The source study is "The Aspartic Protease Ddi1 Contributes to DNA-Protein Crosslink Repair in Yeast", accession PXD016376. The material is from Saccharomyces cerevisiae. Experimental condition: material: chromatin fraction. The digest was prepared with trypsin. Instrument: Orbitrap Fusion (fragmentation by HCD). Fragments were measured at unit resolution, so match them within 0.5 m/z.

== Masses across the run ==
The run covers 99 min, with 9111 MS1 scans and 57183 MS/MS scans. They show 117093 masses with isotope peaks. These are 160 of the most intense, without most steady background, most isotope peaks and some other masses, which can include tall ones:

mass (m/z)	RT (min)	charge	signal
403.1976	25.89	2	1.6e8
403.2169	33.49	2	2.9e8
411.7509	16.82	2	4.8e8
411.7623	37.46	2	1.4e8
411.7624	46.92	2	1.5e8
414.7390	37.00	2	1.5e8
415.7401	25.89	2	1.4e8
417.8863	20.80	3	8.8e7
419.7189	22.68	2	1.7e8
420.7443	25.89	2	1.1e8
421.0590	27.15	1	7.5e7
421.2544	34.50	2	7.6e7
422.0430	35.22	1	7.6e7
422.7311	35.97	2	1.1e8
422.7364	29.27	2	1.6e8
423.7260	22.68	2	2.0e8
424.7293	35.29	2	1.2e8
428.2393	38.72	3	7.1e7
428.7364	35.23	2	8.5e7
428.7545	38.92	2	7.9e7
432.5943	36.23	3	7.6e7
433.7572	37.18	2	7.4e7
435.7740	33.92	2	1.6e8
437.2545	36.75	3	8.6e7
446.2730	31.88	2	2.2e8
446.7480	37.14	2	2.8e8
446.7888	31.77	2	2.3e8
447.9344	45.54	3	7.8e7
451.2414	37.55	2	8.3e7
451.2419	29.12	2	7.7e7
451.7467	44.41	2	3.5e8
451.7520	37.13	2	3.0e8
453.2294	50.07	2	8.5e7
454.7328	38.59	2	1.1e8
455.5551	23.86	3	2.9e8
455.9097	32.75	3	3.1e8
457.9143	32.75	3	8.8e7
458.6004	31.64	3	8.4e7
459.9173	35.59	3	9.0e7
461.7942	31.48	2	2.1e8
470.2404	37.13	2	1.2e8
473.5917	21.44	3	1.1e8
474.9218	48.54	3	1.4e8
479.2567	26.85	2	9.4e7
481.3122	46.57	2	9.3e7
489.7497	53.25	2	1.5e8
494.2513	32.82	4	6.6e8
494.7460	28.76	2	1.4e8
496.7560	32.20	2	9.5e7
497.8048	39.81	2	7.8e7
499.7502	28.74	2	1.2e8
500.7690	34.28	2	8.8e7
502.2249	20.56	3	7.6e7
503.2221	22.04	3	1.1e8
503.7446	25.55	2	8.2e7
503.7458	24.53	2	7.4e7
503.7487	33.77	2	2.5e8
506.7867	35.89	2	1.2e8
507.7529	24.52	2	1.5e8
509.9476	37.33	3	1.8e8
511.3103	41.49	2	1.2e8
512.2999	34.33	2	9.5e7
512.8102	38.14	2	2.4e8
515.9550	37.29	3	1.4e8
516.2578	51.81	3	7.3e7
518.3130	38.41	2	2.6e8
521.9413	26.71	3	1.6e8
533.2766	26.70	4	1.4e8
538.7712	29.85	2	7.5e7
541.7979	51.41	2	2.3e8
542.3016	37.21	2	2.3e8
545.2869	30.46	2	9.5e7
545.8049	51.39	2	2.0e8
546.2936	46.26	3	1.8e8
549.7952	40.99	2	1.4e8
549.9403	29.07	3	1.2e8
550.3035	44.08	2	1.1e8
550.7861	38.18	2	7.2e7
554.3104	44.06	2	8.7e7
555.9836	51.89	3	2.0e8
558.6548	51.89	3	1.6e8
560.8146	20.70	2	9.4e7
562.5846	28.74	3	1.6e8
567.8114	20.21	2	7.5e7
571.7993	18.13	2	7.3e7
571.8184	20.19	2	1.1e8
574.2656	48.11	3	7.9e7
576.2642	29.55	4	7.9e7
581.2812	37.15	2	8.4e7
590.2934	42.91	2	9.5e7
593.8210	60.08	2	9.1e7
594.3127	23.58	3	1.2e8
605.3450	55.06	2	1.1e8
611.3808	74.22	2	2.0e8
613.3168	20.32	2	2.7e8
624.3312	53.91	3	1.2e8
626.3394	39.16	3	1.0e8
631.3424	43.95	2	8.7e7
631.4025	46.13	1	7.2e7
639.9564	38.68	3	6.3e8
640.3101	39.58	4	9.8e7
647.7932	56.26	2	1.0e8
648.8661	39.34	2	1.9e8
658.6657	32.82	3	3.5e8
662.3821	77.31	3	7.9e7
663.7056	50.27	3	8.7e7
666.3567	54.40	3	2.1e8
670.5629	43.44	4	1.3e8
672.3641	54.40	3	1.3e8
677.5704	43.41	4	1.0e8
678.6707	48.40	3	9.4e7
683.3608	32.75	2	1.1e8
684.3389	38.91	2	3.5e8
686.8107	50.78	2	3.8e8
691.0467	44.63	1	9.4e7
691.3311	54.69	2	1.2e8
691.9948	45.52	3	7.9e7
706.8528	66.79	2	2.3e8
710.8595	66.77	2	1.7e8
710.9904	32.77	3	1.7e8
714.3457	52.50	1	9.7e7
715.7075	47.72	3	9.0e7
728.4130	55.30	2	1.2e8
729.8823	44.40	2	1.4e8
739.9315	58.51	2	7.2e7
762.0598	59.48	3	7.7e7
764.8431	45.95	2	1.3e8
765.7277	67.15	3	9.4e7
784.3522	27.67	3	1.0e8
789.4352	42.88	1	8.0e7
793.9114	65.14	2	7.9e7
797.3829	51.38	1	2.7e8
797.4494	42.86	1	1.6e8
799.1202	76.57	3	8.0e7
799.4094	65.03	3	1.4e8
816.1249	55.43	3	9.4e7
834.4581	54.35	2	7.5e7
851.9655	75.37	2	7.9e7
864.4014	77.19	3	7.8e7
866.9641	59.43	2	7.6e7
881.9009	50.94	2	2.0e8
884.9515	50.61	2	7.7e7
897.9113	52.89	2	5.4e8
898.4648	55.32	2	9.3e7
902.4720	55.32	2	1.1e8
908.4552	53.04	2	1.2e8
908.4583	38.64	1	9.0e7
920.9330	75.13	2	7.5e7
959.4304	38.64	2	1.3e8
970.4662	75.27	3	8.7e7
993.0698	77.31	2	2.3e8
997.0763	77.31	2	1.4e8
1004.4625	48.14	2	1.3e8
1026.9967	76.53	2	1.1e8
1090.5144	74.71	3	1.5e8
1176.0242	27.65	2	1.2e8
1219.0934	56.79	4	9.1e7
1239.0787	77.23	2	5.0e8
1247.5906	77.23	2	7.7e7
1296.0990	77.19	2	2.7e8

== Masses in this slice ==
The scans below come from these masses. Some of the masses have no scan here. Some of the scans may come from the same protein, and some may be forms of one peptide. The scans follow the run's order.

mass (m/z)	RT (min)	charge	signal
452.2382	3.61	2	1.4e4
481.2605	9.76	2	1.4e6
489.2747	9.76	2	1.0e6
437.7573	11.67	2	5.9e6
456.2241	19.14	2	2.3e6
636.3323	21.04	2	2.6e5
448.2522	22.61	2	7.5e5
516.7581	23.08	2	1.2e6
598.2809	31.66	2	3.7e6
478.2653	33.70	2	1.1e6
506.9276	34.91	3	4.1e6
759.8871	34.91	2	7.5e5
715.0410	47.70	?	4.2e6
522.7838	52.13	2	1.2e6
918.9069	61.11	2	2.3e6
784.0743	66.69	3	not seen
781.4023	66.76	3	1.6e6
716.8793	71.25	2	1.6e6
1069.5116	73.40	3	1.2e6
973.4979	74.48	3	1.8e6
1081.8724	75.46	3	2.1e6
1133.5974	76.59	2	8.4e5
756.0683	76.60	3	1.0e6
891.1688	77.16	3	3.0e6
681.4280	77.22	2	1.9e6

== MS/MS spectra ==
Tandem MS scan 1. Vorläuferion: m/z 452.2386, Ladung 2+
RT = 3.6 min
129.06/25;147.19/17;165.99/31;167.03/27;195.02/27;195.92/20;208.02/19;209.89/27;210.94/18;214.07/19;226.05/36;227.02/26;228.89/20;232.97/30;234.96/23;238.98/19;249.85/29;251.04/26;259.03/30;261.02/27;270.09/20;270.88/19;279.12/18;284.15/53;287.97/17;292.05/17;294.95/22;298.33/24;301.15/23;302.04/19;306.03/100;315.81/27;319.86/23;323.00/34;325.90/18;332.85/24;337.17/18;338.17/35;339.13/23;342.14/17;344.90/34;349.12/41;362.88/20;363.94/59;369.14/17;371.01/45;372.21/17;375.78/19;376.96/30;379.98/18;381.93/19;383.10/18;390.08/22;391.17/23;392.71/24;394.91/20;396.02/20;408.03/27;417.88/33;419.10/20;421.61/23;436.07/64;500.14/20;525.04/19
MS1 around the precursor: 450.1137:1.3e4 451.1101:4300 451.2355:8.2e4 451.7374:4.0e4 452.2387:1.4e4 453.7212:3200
Identified fragments: -
Potential peptides: none found

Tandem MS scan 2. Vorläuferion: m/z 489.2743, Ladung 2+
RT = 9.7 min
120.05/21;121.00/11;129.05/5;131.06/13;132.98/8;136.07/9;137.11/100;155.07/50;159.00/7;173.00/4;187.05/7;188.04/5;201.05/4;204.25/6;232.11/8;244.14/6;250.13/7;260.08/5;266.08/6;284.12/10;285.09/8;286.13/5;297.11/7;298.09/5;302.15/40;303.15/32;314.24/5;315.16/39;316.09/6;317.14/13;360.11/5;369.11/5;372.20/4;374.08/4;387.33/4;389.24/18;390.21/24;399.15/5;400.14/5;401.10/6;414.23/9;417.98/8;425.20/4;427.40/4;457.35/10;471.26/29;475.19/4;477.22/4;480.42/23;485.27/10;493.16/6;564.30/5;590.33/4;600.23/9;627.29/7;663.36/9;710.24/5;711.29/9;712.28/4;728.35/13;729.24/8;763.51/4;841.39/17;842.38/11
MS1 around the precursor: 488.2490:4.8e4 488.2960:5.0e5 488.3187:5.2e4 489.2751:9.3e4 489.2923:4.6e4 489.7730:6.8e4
Identified fragments: 137.11 -> y1-H2O, 155.07 -> y1, 232.11 -> b2-H2O, 250.13 -> b2, 297.11 -> y2-H2O, 315.16 -> y2, 414.23 -> y3, 475.19 -> b4-H2O, 480.42 -> precursor-H2O 2+, 485.27 -> y4, 564.30 -> b5, 600.23 -> y5, 663.36 -> b6, 710.24 -> y6-H2O, 711.29 -> y6-NH3, 712.28 -> y6-NH3 13C, 728.35 -> y6, 729.24 -> y6 13C, 841.39 -> y7, 842.38 -> y7 13C
Potential peptides:
* K[Label:13C(6)15N(2)]LQDAVC[Carbamidomethyl]K[Label:13C(6)15N(2)] | 0.99

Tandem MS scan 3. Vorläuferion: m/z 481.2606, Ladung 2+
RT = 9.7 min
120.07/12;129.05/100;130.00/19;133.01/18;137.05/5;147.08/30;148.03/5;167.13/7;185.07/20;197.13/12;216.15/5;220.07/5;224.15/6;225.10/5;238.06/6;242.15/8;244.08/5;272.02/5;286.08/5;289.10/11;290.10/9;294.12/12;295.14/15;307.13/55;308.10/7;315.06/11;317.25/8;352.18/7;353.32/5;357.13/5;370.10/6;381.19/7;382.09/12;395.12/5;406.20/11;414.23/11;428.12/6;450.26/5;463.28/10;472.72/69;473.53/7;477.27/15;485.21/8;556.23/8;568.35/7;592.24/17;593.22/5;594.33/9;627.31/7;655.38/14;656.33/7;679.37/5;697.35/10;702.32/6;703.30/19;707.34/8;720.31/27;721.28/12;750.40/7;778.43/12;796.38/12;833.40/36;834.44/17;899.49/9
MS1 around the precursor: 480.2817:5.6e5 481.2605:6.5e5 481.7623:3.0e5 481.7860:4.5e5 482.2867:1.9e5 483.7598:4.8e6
Identified fragments: 129.05 -> y1-H2O, 147.08 -> y1, 224.15 -> b2-H2O, 242.15 -> b2, 289.10 -> y2-H2O, 307.13 -> y2, 352.18 -> b3-H2O, 370.10 -> b3, 406.20 -> y3, 472.72 -> precursor-H2O 2+, 477.27 -> y4, 485.21 -> b4, 556.23 -> b5, 592.24 -> y5, 593.22 -> y5 13C, 655.38 -> b6, 656.33 -> b6 13C, 702.32 -> y6-H2O, 703.30 -> y6-NH3, 720.31 -> y6, 721.28 -> y6 13C, 833.40 -> y7, 834.44 -> y7 13C
Potential peptides:
* KLQDAVC[Carbamidomethyl]K | 0.99

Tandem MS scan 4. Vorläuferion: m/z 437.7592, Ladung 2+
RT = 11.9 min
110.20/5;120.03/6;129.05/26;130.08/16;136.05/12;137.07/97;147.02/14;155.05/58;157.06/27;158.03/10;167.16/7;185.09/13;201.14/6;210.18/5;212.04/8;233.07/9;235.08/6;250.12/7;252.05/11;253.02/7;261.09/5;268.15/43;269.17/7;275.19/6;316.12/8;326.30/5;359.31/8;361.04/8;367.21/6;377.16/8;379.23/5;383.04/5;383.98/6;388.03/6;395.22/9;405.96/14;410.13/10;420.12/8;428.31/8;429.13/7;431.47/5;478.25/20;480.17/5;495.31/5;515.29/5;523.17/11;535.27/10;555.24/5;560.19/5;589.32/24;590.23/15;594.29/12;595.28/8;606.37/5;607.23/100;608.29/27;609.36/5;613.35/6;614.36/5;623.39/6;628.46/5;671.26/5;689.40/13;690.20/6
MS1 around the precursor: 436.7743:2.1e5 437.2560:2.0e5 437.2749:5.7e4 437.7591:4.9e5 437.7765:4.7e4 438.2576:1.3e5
Identified fragments: 137.07 -> y1-H2O, 155.05 -> y1, 201.14 -> a2, 250.12 -> y2-H2O, 268.15 -> y2, 367.21 -> a3, 377.16 -> b3-H2O, 383.04 -> y3, 395.22 -> b3, 480.17 -> y4, 589.32 -> b5-H2O, 607.23 -> b5, 608.29 -> b5 13C
Potential peptides:
* EVR[Label:13C(6)15N(4)]PDIK[Label:13C(6)15N(2)] | 0.98

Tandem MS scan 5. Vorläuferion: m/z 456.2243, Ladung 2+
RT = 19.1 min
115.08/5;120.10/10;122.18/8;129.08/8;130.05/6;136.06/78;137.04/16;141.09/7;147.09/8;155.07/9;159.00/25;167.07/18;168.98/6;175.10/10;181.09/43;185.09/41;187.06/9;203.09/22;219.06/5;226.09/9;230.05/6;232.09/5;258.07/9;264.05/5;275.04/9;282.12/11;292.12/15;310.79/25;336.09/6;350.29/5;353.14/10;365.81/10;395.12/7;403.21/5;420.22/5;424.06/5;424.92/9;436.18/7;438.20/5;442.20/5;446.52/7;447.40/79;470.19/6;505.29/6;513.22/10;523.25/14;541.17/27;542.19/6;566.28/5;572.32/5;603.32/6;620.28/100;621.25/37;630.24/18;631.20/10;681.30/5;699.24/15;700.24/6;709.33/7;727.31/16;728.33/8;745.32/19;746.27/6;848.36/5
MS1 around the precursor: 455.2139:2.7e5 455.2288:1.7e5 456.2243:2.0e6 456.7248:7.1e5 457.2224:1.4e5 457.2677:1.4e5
Identified fragments: 159.00 -> immonium W, 167.07 -> y1-H2O, 185.09 -> y1, 264.05 -> b2-H2O, 282.12 -> b2, 353.14 -> y2-H2O, 442.20 -> y3, 447.40 -> precursor-H2O 2+, 470.19 -> b4, 513.22 -> a5, 523.25 -> b5-H2O, 541.17 -> b5, 542.19 -> b5 13C, 630.24 -> y5, 631.20 -> y5 13C, 709.33 -> b6-H2O, 727.31 -> b6, 745.32 -> y6, 746.27 -> y6 13C
Potential peptides:
* R[Label:13C(6)15N(4)]DGMAWR[Label:13C(6)15N(4)] | 0.99

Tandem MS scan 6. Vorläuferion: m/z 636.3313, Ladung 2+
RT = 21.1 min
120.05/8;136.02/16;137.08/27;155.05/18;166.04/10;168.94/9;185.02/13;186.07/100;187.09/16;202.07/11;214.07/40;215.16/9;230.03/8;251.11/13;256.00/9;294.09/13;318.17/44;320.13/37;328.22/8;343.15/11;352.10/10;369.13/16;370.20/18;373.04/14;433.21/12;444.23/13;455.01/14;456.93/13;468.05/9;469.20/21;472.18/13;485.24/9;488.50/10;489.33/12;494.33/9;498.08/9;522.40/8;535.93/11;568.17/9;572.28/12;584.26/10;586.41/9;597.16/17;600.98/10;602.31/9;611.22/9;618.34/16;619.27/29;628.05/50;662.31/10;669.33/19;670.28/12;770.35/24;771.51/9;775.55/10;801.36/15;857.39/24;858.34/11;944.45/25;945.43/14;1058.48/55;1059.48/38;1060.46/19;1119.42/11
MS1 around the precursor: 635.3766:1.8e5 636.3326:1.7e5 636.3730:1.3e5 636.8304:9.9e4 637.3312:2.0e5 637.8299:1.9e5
Identified fragments: 185.02 -> y1, 186.07 -> a2, 214.07 -> b2, 256.00 -> y2, 328.22 -> b3, 352.10 -> y3-H2O, 370.20 -> y3, 469.20 -> y4, 485.24 -> b5-NH3, 568.17 -> y5, 669.33 -> y6, 770.35 -> y7, 771.51 -> y7 13C, 857.39 -> y8, 858.34 -> y8 13C, 944.45 -> y9, 945.43 -> y9 13C, 1058.48 -> y10, 1059.48 -> y10 13C
Potential peptides:
* NVNSSTTVVNAR[Label:13C(6)15N(4)] | 0.99

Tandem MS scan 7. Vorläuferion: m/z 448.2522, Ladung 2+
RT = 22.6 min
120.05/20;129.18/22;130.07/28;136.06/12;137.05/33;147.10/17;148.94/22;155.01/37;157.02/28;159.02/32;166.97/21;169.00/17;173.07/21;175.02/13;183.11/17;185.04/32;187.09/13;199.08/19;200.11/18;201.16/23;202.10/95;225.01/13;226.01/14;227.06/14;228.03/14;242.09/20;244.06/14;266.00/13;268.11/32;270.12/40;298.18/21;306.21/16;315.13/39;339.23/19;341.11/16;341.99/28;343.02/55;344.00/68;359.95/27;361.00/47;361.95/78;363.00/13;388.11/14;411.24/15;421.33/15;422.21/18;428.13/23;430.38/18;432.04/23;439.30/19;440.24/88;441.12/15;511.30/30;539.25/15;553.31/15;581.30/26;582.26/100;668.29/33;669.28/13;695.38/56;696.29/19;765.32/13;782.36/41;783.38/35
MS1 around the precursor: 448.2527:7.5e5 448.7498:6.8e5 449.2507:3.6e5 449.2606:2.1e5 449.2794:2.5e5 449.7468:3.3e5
Identified fragments: 137.05 -> y1-H2O, 155.01 -> y1, 225.01 -> y2-NH3, 228.03 -> b2, 242.09 -> y2, 315.13 -> a3, 343.02 -> b3 or y3, 422.21 -> y4-H2O, 439.30 -> precursor-H2O 2+, 440.24 -> y4, 441.12 -> y4 13C, 553.31 -> y5 or b5, 668.29 -> y6, 669.28 -> y6 13C, 765.32 -> y7-NH3, 782.36 -> y7
Potential peptides:
* INDLPTSK[Label:13C(6)15N(2)] | 0.95

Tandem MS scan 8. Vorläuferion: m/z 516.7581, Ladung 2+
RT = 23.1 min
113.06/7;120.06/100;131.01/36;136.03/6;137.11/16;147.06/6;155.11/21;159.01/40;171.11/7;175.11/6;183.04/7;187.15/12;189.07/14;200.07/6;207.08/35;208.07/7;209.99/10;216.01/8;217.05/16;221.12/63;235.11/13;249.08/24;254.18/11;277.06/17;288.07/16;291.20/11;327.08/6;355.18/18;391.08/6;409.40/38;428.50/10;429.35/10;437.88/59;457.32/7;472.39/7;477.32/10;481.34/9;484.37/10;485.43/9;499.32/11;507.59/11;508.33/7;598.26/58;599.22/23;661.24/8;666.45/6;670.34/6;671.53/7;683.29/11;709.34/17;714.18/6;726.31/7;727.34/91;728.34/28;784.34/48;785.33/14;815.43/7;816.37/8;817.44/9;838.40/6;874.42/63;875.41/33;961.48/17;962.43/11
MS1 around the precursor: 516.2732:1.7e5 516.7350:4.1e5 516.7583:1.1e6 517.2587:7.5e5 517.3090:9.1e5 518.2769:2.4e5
Identified fragments: 120.06 -> immonium F, 131.01 -> a2, 137.11 -> y1-H2O, 155.11 -> y1, 159.01 -> b2, 254.18 -> y2, 288.07 -> b3-H2O, 355.18 -> y3, 437.88 -> y7 2+, 481.34 -> y8 2+, 484.37 -> y4, 507.59 -> precursor-H2O 2+, 598.26 -> y5, 599.22 -> y5 13C, 661.24 -> b6-NH3, 709.34 -> y6-H2O, 727.34 -> y6, 728.34 -> y6 13C, 874.42 -> y7, 875.41 -> y7 13C, 961.48 -> y8, 962.43 -> y8 13C
Potential peptides:
* ASFENETVK[Label:13C(6)15N(2)] | 0.99

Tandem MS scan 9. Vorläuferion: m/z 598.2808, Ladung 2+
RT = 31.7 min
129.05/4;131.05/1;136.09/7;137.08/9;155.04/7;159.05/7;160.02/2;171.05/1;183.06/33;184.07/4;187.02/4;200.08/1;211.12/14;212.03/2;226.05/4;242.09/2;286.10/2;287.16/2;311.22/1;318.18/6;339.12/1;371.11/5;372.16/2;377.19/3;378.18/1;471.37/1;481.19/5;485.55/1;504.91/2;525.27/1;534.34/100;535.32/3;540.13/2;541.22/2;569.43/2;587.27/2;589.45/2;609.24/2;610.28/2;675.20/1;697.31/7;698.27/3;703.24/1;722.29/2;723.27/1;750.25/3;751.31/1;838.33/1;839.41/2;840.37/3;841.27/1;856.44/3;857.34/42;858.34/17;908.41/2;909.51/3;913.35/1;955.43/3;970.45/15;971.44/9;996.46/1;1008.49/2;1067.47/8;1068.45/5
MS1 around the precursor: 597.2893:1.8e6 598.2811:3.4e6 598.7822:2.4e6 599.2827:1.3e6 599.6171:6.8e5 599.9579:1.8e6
Identified fragments: 129.05 -> b2, 136.09 -> immonium Y, 137.08 -> y1-H2O, 155.04 -> y1, 226.05 -> b3, 318.18 -> y2, 534.34 -> y8 2+, 610.28 -> y4, 839.41 -> y6-H2O, 840.37 -> y6-NH3, 841.27 -> y6-NH3 13C, 857.34 -> y6, 858.34 -> y6 13C, 970.45 -> y7, 971.44 -> y7 13C, 1067.47 -> y8, 1068.45 -> y8 13C
Potential peptides:
* GAPIC[Carbamidomethyl]SEYYK[Label:13C(6)15N(2)] | 0.99

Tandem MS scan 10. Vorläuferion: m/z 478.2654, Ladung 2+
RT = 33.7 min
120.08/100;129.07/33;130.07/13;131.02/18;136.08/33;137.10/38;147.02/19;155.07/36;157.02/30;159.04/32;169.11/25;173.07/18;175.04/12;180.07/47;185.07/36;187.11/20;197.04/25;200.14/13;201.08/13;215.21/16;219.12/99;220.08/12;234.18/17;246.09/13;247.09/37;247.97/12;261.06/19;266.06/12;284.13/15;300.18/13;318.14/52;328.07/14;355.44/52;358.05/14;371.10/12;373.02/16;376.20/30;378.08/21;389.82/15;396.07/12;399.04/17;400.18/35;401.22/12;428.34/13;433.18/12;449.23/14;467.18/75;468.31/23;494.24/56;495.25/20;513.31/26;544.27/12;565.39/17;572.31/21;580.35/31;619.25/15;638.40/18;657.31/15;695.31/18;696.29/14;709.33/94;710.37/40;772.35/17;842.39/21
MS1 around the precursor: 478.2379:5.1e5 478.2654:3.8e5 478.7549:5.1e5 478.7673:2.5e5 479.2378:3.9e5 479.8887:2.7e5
Identified fragments: 185.07 -> y1, 219.12 -> a2, 234.18 -> y4 2+, 247.09 -> b2, 355.44 -> y6 2+, 358.05 -> b3-H2O, 376.20 -> b3, 467.18 -> y4, 468.31 -> y4 13C, 580.35 -> y5, 657.31 -> b6, 709.33 -> y6, 710.37 -> y6 13C
Potential peptides:
* FVEIPANR[Label:13C(6)15N(4)] | 0.98

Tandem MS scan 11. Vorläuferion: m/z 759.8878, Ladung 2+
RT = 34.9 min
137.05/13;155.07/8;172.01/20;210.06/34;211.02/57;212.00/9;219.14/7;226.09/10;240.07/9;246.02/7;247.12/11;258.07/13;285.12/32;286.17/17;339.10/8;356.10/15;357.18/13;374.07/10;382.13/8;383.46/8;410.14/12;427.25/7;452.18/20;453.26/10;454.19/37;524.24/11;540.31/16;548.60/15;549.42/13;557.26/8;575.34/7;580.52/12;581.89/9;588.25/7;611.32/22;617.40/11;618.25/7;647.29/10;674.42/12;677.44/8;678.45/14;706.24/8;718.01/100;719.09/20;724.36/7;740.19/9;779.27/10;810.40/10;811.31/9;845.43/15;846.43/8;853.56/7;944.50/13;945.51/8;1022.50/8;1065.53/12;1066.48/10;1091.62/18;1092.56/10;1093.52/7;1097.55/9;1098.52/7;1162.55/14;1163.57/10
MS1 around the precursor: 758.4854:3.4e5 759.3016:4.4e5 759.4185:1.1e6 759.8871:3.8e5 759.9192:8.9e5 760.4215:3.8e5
Identified fragments: 137.05 -> y1-H2O, 155.07 -> y1, 219.14 -> a2, 247.12 -> b2, 339.10 -> y3-H2O, 454.19 -> y4, 580.52 -> y10 2+, 581.89 -> b10 2+, 611.32 -> b5, 677.44 -> y12-H2O 2+, 740.19 -> b6, 779.27 -> y7, 1022.50 -> y9, 1065.53 -> b9, 1162.55 -> b10, 1163.57 -> b10 13C
Potential peptides:
* FVIHNEPIDPSDK[Label:13C(6)15N(2)] | 0.99

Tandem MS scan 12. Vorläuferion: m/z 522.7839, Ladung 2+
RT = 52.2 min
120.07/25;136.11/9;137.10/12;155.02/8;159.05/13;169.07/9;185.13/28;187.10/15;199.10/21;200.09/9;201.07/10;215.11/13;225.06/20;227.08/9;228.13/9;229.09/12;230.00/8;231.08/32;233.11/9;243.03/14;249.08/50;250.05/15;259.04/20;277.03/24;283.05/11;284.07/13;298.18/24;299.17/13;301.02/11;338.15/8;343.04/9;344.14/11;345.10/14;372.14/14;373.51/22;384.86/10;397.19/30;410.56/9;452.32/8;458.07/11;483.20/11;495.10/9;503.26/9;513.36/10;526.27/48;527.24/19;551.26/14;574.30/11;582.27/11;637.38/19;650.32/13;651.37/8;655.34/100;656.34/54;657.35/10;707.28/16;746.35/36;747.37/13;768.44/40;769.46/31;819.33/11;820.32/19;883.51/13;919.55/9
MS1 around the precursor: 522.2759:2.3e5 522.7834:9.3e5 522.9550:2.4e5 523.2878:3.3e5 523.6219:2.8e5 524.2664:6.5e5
Identified fragments: 120.07 -> immonium F, 185.13 -> y1, 249.08 -> a2, 259.04 -> b2-H2O, 277.03 -> b2, 298.18 -> y2, 372.14 -> b3-H2O, 384.86 -> y6 2+, 397.19 -> y3, 526.27 -> y4, 527.24 -> y4 13C, 655.34 -> y5, 656.34 -> y5 13C, 768.44 -> y6
Potential peptides:
* EFIEEVLR[Label:13C(6)15N(4)] | 0.99

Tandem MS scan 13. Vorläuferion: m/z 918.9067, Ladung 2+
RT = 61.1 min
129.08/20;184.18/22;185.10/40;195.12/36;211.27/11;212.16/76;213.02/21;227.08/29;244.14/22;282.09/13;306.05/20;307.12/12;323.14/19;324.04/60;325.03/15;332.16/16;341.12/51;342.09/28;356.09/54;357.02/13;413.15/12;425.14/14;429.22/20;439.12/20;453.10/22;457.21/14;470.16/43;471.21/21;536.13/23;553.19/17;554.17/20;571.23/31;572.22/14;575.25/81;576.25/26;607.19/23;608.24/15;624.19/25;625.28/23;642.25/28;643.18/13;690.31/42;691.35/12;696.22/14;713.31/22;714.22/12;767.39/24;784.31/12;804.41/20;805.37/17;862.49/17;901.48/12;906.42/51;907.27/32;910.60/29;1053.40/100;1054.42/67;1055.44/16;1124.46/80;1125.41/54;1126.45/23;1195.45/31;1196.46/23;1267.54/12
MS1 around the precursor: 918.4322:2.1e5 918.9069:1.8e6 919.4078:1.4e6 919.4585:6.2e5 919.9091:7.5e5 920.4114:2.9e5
Identified fragments: 184.18 -> a2, 185.10 -> y1, 195.12 -> b2-NH3, 212.16 -> b2, 323.14 -> b3-H2O, 324.04 -> b3-NH3, 332.16 -> y2, 341.12 -> b3, 453.10 -> b4-NH3, 470.16 -> b4, 553.19 -> b5-H2O, 554.17 -> b5-NH3, 571.23 -> b5, 572.22 -> b5 13C, 575.25 -> y4, 576.25 -> y4 13C, 624.19 -> b6-H2O, 642.25 -> b6, 643.18 -> b6 13C, 690.31 -> y5, 691.35 -> y5 13C, 696.22 -> b7-NH3, 713.31 -> b7, 714.22 -> b7 13C, 767.39 -> b8-NH3, 784.31 -> b8, 805.37 -> y6, 906.42 -> y7, 907.27 -> y7 13C, 1053.40 -> y8, 1054.42 -> y8 13C, 1124.46 -> y9, 1125.41 -> y9 13C, 1195.45 -> y10, 1196.46 -> y10 13C
Potential peptides:
* NPEETAAAFTDDGWFR[Label:13C(6)15N(4)] | 0.99

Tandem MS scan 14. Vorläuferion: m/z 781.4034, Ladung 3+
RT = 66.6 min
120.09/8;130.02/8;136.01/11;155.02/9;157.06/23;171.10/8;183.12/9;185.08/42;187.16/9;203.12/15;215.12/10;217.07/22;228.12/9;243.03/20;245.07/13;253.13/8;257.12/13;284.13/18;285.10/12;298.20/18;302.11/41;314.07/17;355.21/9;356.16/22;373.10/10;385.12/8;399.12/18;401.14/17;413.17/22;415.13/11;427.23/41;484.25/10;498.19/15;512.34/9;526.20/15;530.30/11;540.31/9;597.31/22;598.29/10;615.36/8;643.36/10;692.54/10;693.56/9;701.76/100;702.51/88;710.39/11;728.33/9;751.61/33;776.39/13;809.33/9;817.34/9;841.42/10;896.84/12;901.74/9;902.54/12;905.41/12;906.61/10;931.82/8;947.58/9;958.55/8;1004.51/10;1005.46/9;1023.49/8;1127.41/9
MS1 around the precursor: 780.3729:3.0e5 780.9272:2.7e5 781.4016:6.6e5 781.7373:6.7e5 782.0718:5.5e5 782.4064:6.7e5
Identified fragments: 130.02 -> y1-NH3, 136.01 -> immonium Y, 157.06 -> a2, 185.08 -> b2, 298.20 -> b3, 413.17 -> y3, 427.23 -> b4, 512.34 -> a5, 526.20 -> y4, 540.31 -> b5, 597.31 -> b6, 598.29 -> b6 13C, 701.76 -> y12 2+, 710.39 -> b7, 751.61 -> y13 2+, 776.39 -> y6, 817.34 -> y14 2+, 841.42 -> b8, 905.41 -> y7, 958.55 -> y17 2+, 1004.51 -> y8, 1023.49 -> y18 2+
Potential peptides:
* LAIELGIMVPGEDVESYIHEK | 0.99

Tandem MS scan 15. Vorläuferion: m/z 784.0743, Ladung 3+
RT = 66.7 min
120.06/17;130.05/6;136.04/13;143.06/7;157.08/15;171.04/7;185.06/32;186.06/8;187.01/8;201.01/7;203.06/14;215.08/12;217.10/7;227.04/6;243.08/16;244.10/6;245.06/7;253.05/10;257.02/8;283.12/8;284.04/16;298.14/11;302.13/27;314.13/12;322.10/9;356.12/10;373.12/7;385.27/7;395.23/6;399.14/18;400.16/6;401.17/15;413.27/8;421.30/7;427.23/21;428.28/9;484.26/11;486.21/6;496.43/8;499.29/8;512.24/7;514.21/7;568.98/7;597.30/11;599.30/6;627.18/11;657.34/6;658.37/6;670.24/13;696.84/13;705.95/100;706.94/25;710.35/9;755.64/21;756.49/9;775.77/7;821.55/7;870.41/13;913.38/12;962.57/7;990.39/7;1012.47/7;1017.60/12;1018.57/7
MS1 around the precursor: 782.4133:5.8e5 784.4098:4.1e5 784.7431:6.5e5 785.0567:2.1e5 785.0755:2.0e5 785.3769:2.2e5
Compared with scan 14, this peptide measures about 8.01 Da heavier. Recurring here: that scan's b2, b3, b4, b6 and b7. Shifted by that mass, divided by the ion's charge: that scan's y7 to 913.38, y8 to 1012.47, y12 2+ to 705.95, y13 2+ to 755.64, y17 2+ to 962.57.
Identified fragments: 136.04 -> immonium Y, 157.08 -> a2, 185.06 -> b2, 284.04 -> y2, 298.14 -> b3, 427.23 -> b4, 512.24 -> a5, 597.30 -> b6, 657.34 -> y11 2+, 670.24 -> b13 2+, 696.84 -> y12-H2O 2+, 705.95 -> y12 2+, 710.35 -> b7, 755.64 -> y13 2+, 913.38 -> y7, 962.57 -> y17 2+, 1012.47 -> y8
Potential peptides:
* LAIELGIMVPGEDVESYIHEK[Label:13C(6)15N(2)] | 0.99

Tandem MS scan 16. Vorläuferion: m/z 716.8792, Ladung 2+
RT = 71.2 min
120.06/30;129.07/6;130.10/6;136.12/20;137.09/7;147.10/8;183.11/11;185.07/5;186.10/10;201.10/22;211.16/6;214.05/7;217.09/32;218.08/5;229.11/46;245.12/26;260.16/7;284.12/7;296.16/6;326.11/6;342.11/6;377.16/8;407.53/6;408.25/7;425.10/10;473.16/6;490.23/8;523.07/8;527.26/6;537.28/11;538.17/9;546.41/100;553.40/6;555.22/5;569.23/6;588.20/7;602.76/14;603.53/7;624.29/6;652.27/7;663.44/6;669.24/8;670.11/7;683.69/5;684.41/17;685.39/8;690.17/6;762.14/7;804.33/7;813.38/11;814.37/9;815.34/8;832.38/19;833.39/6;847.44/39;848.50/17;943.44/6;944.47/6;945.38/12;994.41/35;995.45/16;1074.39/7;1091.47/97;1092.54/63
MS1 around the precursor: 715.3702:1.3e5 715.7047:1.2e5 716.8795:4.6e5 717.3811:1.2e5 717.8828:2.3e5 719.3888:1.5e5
Identified fragments: 120.06 -> immonium F, 129.07 -> y1-H2O, 130.10 -> y1-NH3, 136.12 -> immonium Y, 147.10 -> y1, 201.10 -> a2, 211.16 -> b2-H2O, 229.11 -> b2, 260.16 -> y2, 342.11 -> b3, 537.28 -> y4, 546.41 -> y8 2+, 602.76 -> y9 2+, 684.41 -> y5, 685.39 -> y5 13C, 847.44 -> y6, 848.50 -> y6 13C, 994.41 -> y7, 995.45 -> y7 13C, 1091.47 -> y8, 1092.54 -> y8 13C
Potential peptides:
* LDIPFYFNYIK | 0.99

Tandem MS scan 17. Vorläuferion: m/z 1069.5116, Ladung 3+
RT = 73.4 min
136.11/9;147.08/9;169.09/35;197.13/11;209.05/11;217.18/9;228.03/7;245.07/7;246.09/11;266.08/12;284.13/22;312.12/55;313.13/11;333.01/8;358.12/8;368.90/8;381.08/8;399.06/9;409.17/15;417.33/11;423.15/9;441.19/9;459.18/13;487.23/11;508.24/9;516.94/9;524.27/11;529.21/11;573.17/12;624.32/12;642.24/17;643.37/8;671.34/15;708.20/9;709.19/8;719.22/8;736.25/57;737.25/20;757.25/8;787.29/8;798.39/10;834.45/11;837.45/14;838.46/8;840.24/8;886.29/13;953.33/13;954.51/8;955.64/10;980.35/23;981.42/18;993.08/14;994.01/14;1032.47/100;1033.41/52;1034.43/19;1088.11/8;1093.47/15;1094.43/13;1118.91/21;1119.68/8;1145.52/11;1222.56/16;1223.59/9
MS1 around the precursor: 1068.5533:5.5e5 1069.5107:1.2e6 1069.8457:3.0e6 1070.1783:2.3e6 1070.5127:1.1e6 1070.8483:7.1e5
Identified fragments: 136.11 -> immonium Y, 147.08 -> y1, 209.05 -> b2, 228.03 -> y2-H2O, 246.09 -> y2, 368.90 -> b6 2+, 409.17 -> y3, 417.33 -> b7 2+, 441.19 -> b4-H2O, 459.18 -> b4, 516.94 -> y8 2+, 524.27 -> y4, 573.17 -> b5, 671.34 -> y5, 719.22 -> b6-NH3, 736.25 -> b6, 737.25 -> b6 13C, 834.45 -> y6, 837.45 -> y14 2+, 980.35 -> b8, 993.08 -> y17 2+, 1032.47 -> y8, 1033.41 -> y8 13C, 1088.11 -> b19 2+, 1093.47 -> b9, 1145.52 -> y9, 1222.56 -> b10, 1223.59 -> b10 13C
Potential peptides:
* HASYNYPFLEPVDPVSMNLPTYFDYVK | 0.99

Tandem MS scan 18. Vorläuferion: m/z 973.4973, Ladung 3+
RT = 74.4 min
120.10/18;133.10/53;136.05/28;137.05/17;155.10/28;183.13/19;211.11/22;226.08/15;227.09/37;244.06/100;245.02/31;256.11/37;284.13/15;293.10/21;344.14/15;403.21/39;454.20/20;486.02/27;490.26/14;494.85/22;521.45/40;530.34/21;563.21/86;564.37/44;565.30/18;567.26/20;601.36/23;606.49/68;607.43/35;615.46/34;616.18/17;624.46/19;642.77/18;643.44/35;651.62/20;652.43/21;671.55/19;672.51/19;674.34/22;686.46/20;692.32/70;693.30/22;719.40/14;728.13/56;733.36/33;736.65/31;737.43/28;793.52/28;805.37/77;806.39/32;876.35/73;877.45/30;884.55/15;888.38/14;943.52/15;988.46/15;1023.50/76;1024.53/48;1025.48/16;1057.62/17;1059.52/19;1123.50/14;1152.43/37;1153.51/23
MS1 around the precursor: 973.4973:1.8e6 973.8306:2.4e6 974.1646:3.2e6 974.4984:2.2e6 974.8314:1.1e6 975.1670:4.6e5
Identified fragments: 120.10 -> immonium F, 136.05 -> immonium Y, 155.10 -> y1, 226.08 -> b2-H2O, 244.06 -> b2, 256.11 -> y2, 403.21 -> y3, 454.20 -> b4, 563.21 -> y4, 567.26 -> b5, 642.77 -> b12-H2O 2+, 674.34 -> y5-H2O, 686.46 -> b13-H2O 2+, 692.32 -> y5, 693.30 -> y5 13C, 733.36 -> b6, 793.52 -> b15-H2O 2+, 805.37 -> y6, 806.39 -> y6 13C, 876.35 -> y7, 877.45 -> y7 13C, 888.38 -> y15 2+, 943.52 -> b8, 988.46 -> y17 2+, 1023.50 -> y8, 1024.53 -> y8 13C, 1057.62 -> b9 or b19 2+, 1152.43 -> y9, 1153.51 -> y9 13C
Potential peptides:
* DQPLIR[Label:13C(6)15N(4)]PINSSASTLYEFALEC[Carbamidomethyl]FTK[Label:13C(6)15N(2)] | 0.99

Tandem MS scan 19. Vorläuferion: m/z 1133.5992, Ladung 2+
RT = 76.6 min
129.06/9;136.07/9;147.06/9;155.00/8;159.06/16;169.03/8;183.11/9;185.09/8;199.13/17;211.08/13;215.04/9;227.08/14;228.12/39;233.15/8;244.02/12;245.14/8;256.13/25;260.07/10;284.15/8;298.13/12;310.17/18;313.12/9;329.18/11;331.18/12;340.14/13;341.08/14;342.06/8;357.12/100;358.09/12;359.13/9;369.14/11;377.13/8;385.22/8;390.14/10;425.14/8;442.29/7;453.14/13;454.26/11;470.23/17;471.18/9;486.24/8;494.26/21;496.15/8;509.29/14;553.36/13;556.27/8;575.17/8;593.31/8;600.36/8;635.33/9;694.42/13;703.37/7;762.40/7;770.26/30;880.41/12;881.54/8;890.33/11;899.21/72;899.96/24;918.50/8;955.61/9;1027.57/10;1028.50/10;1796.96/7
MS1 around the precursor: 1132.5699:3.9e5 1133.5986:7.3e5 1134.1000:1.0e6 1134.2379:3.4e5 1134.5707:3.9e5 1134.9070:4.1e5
Identified fragments: 129.06 -> y1-H2O, 136.07 -> immonium Y, 147.06 -> y1, 159.06 -> immonium W, 211.08 -> b2-NH3, 228.12 -> b2, 260.07 -> y2, 313.12 -> y3-H2O, 329.18 -> a3, 331.18 -> y3, 340.14 -> b3-NH3, 357.12 -> b3, 358.09 -> b3 13C, 442.29 -> a4, 453.14 -> b4-NH3, 470.23 -> b4, 494.26 -> y4, 593.31 -> y5, 694.42 -> y6, 880.41 -> y7 or b8-NH3, 899.21 -> y15 2+, 955.61 -> y16 2+, 1027.57 -> y8, 1796.96 -> y15
Potential peptides:
* INELPGWSQTLFWTVYALK | 0.99

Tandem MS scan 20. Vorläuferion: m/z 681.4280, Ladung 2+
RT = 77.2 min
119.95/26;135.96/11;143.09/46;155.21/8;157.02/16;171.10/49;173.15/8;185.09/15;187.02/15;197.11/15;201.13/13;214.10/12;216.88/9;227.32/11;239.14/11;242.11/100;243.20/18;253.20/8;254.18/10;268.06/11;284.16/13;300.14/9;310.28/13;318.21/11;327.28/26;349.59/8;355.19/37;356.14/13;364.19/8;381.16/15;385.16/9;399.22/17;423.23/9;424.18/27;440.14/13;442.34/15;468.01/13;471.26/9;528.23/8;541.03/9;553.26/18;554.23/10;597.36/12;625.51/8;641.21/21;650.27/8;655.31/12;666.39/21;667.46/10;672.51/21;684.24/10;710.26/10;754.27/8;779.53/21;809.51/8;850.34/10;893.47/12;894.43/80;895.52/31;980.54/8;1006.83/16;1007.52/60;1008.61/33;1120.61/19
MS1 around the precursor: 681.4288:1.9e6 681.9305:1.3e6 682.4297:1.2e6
Identified fragments: 143.09 -> a2, 155.21 -> y1, 171.10 -> b2, 214.10 -> a3, 242.11 -> b3, 254.18 -> y2, 327.28 -> a4, 355.19 -> b4, 356.14 -> b4 13C, 424.18 -> y4, 553.26 -> y5, 666.39 -> y6, 667.46 -> y6 13C, 672.51 -> precursor-H2O 2+, 779.53 -> y7, 809.51 -> b8, 894.43 -> y8, 895.52 -> y8 13C, 1007.52 -> y9, 1008.61 -> y9 13C, 1120.61 -> y10
Potential peptides:
* GLALIDLIEGIVK[Label:13C(6)15N(2)] | 0.99

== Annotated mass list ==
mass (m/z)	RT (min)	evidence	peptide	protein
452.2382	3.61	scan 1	unlabelled	-
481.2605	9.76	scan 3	KLQDAVC[Carbamidomethyl]K	FAA4
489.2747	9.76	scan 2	K[Label:13C(6)15N(2)]LQDAVC[Carbamidomethyl]K[Label:13C(6)15N(2)]	FAA4
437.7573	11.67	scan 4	EVR[Label:13C(6)15N(4)]PDIK[Label:13C(6)15N(2)]	FAA4 (or a close relative)
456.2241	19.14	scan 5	R[Label:13C(6)15N(4)]DGMAWR[Label:13C(6)15N(4)]	FAA4 (or a close relative)
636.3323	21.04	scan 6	NVNSSTTVVNAR[Label:13C(6)15N(4)]	RAS2
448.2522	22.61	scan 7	INDLPTSK[Label:13C(6)15N(2)]	BDF1
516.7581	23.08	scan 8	ASFENETVK[Label:13C(6)15N(2)]	RFC3
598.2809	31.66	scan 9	GAPIC[Carbamidomethyl]SEYYK[Label:13C(6)15N(2)]	FAA4
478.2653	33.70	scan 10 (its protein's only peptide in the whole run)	FVEIPANR[Label:13C(6)15N(4)]	PLP2 (rests on one peptide)
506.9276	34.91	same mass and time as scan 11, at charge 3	FVIHNEPIDPSDK[Label:13C(6)15N(2)]	FAA4
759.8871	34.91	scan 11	FVIHNEPIDPSDK[Label:13C(6)15N(2)]	FAA4
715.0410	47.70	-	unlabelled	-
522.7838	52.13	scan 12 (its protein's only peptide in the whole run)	EFIEEVLR[Label:13C(6)15N(4)]	TRM1 (rests on one peptide)
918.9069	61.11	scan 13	NPEETAAAFTDDGWFR[Label:13C(6)15N(4)]	FAA4
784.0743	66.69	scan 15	LAIELGIMVPGEDVESYIHEK[Label:13C(6)15N(2)]	FAA4
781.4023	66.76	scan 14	LAIELGIMVPGEDVESYIHEK	FAA4
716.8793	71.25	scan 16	LDIPFYFNYIK	BDF1
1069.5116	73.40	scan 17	HASYNYPFLEPVDPVSMNLPTYFDYVK	BDF1
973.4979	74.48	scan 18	DQPLIR[Label:13C(6)15N(4)]PINSSASTLYEFALEC[Carbamidomethyl]FTK[Label:13C(6)15N(2)]	FAA4
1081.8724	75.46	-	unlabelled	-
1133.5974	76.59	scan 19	INELPGWSQTLFWTVYALK	FAA4
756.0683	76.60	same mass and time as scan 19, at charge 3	INELPGWSQTLFWTVYALK	FAA4
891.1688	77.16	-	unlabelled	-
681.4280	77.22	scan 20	GLALIDLIEGIVK[Label:13C(6)15N(2)]	RFC3

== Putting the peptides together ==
- Scans 2, 3, 4, 5, 9, 11, 13, 14, 15, 18 and 19: 9 peptides of Long-chain-fatty-acid--CoA ligase 4 (FAA4, P47912). These scans cover residues 28-52, 56-62, 199-211, 230-236, 379-397, 506-531 and 605-633 of its 694 residues. 2 of the peptides could also come from a close relative.
- Scans 7, 16 and 17: 3 peptides of Bromodomain-containing factor 1 (BDF1, P35817). These scans cover residues 182-192, 333-359 and 540-547 of its 686 residues.
- Scans 8 and 20: 2 peptides of Replication factor C subunit 3 (RFC3, P38629). These scans cover residues 271-283 and 329-337 of its 340 residues.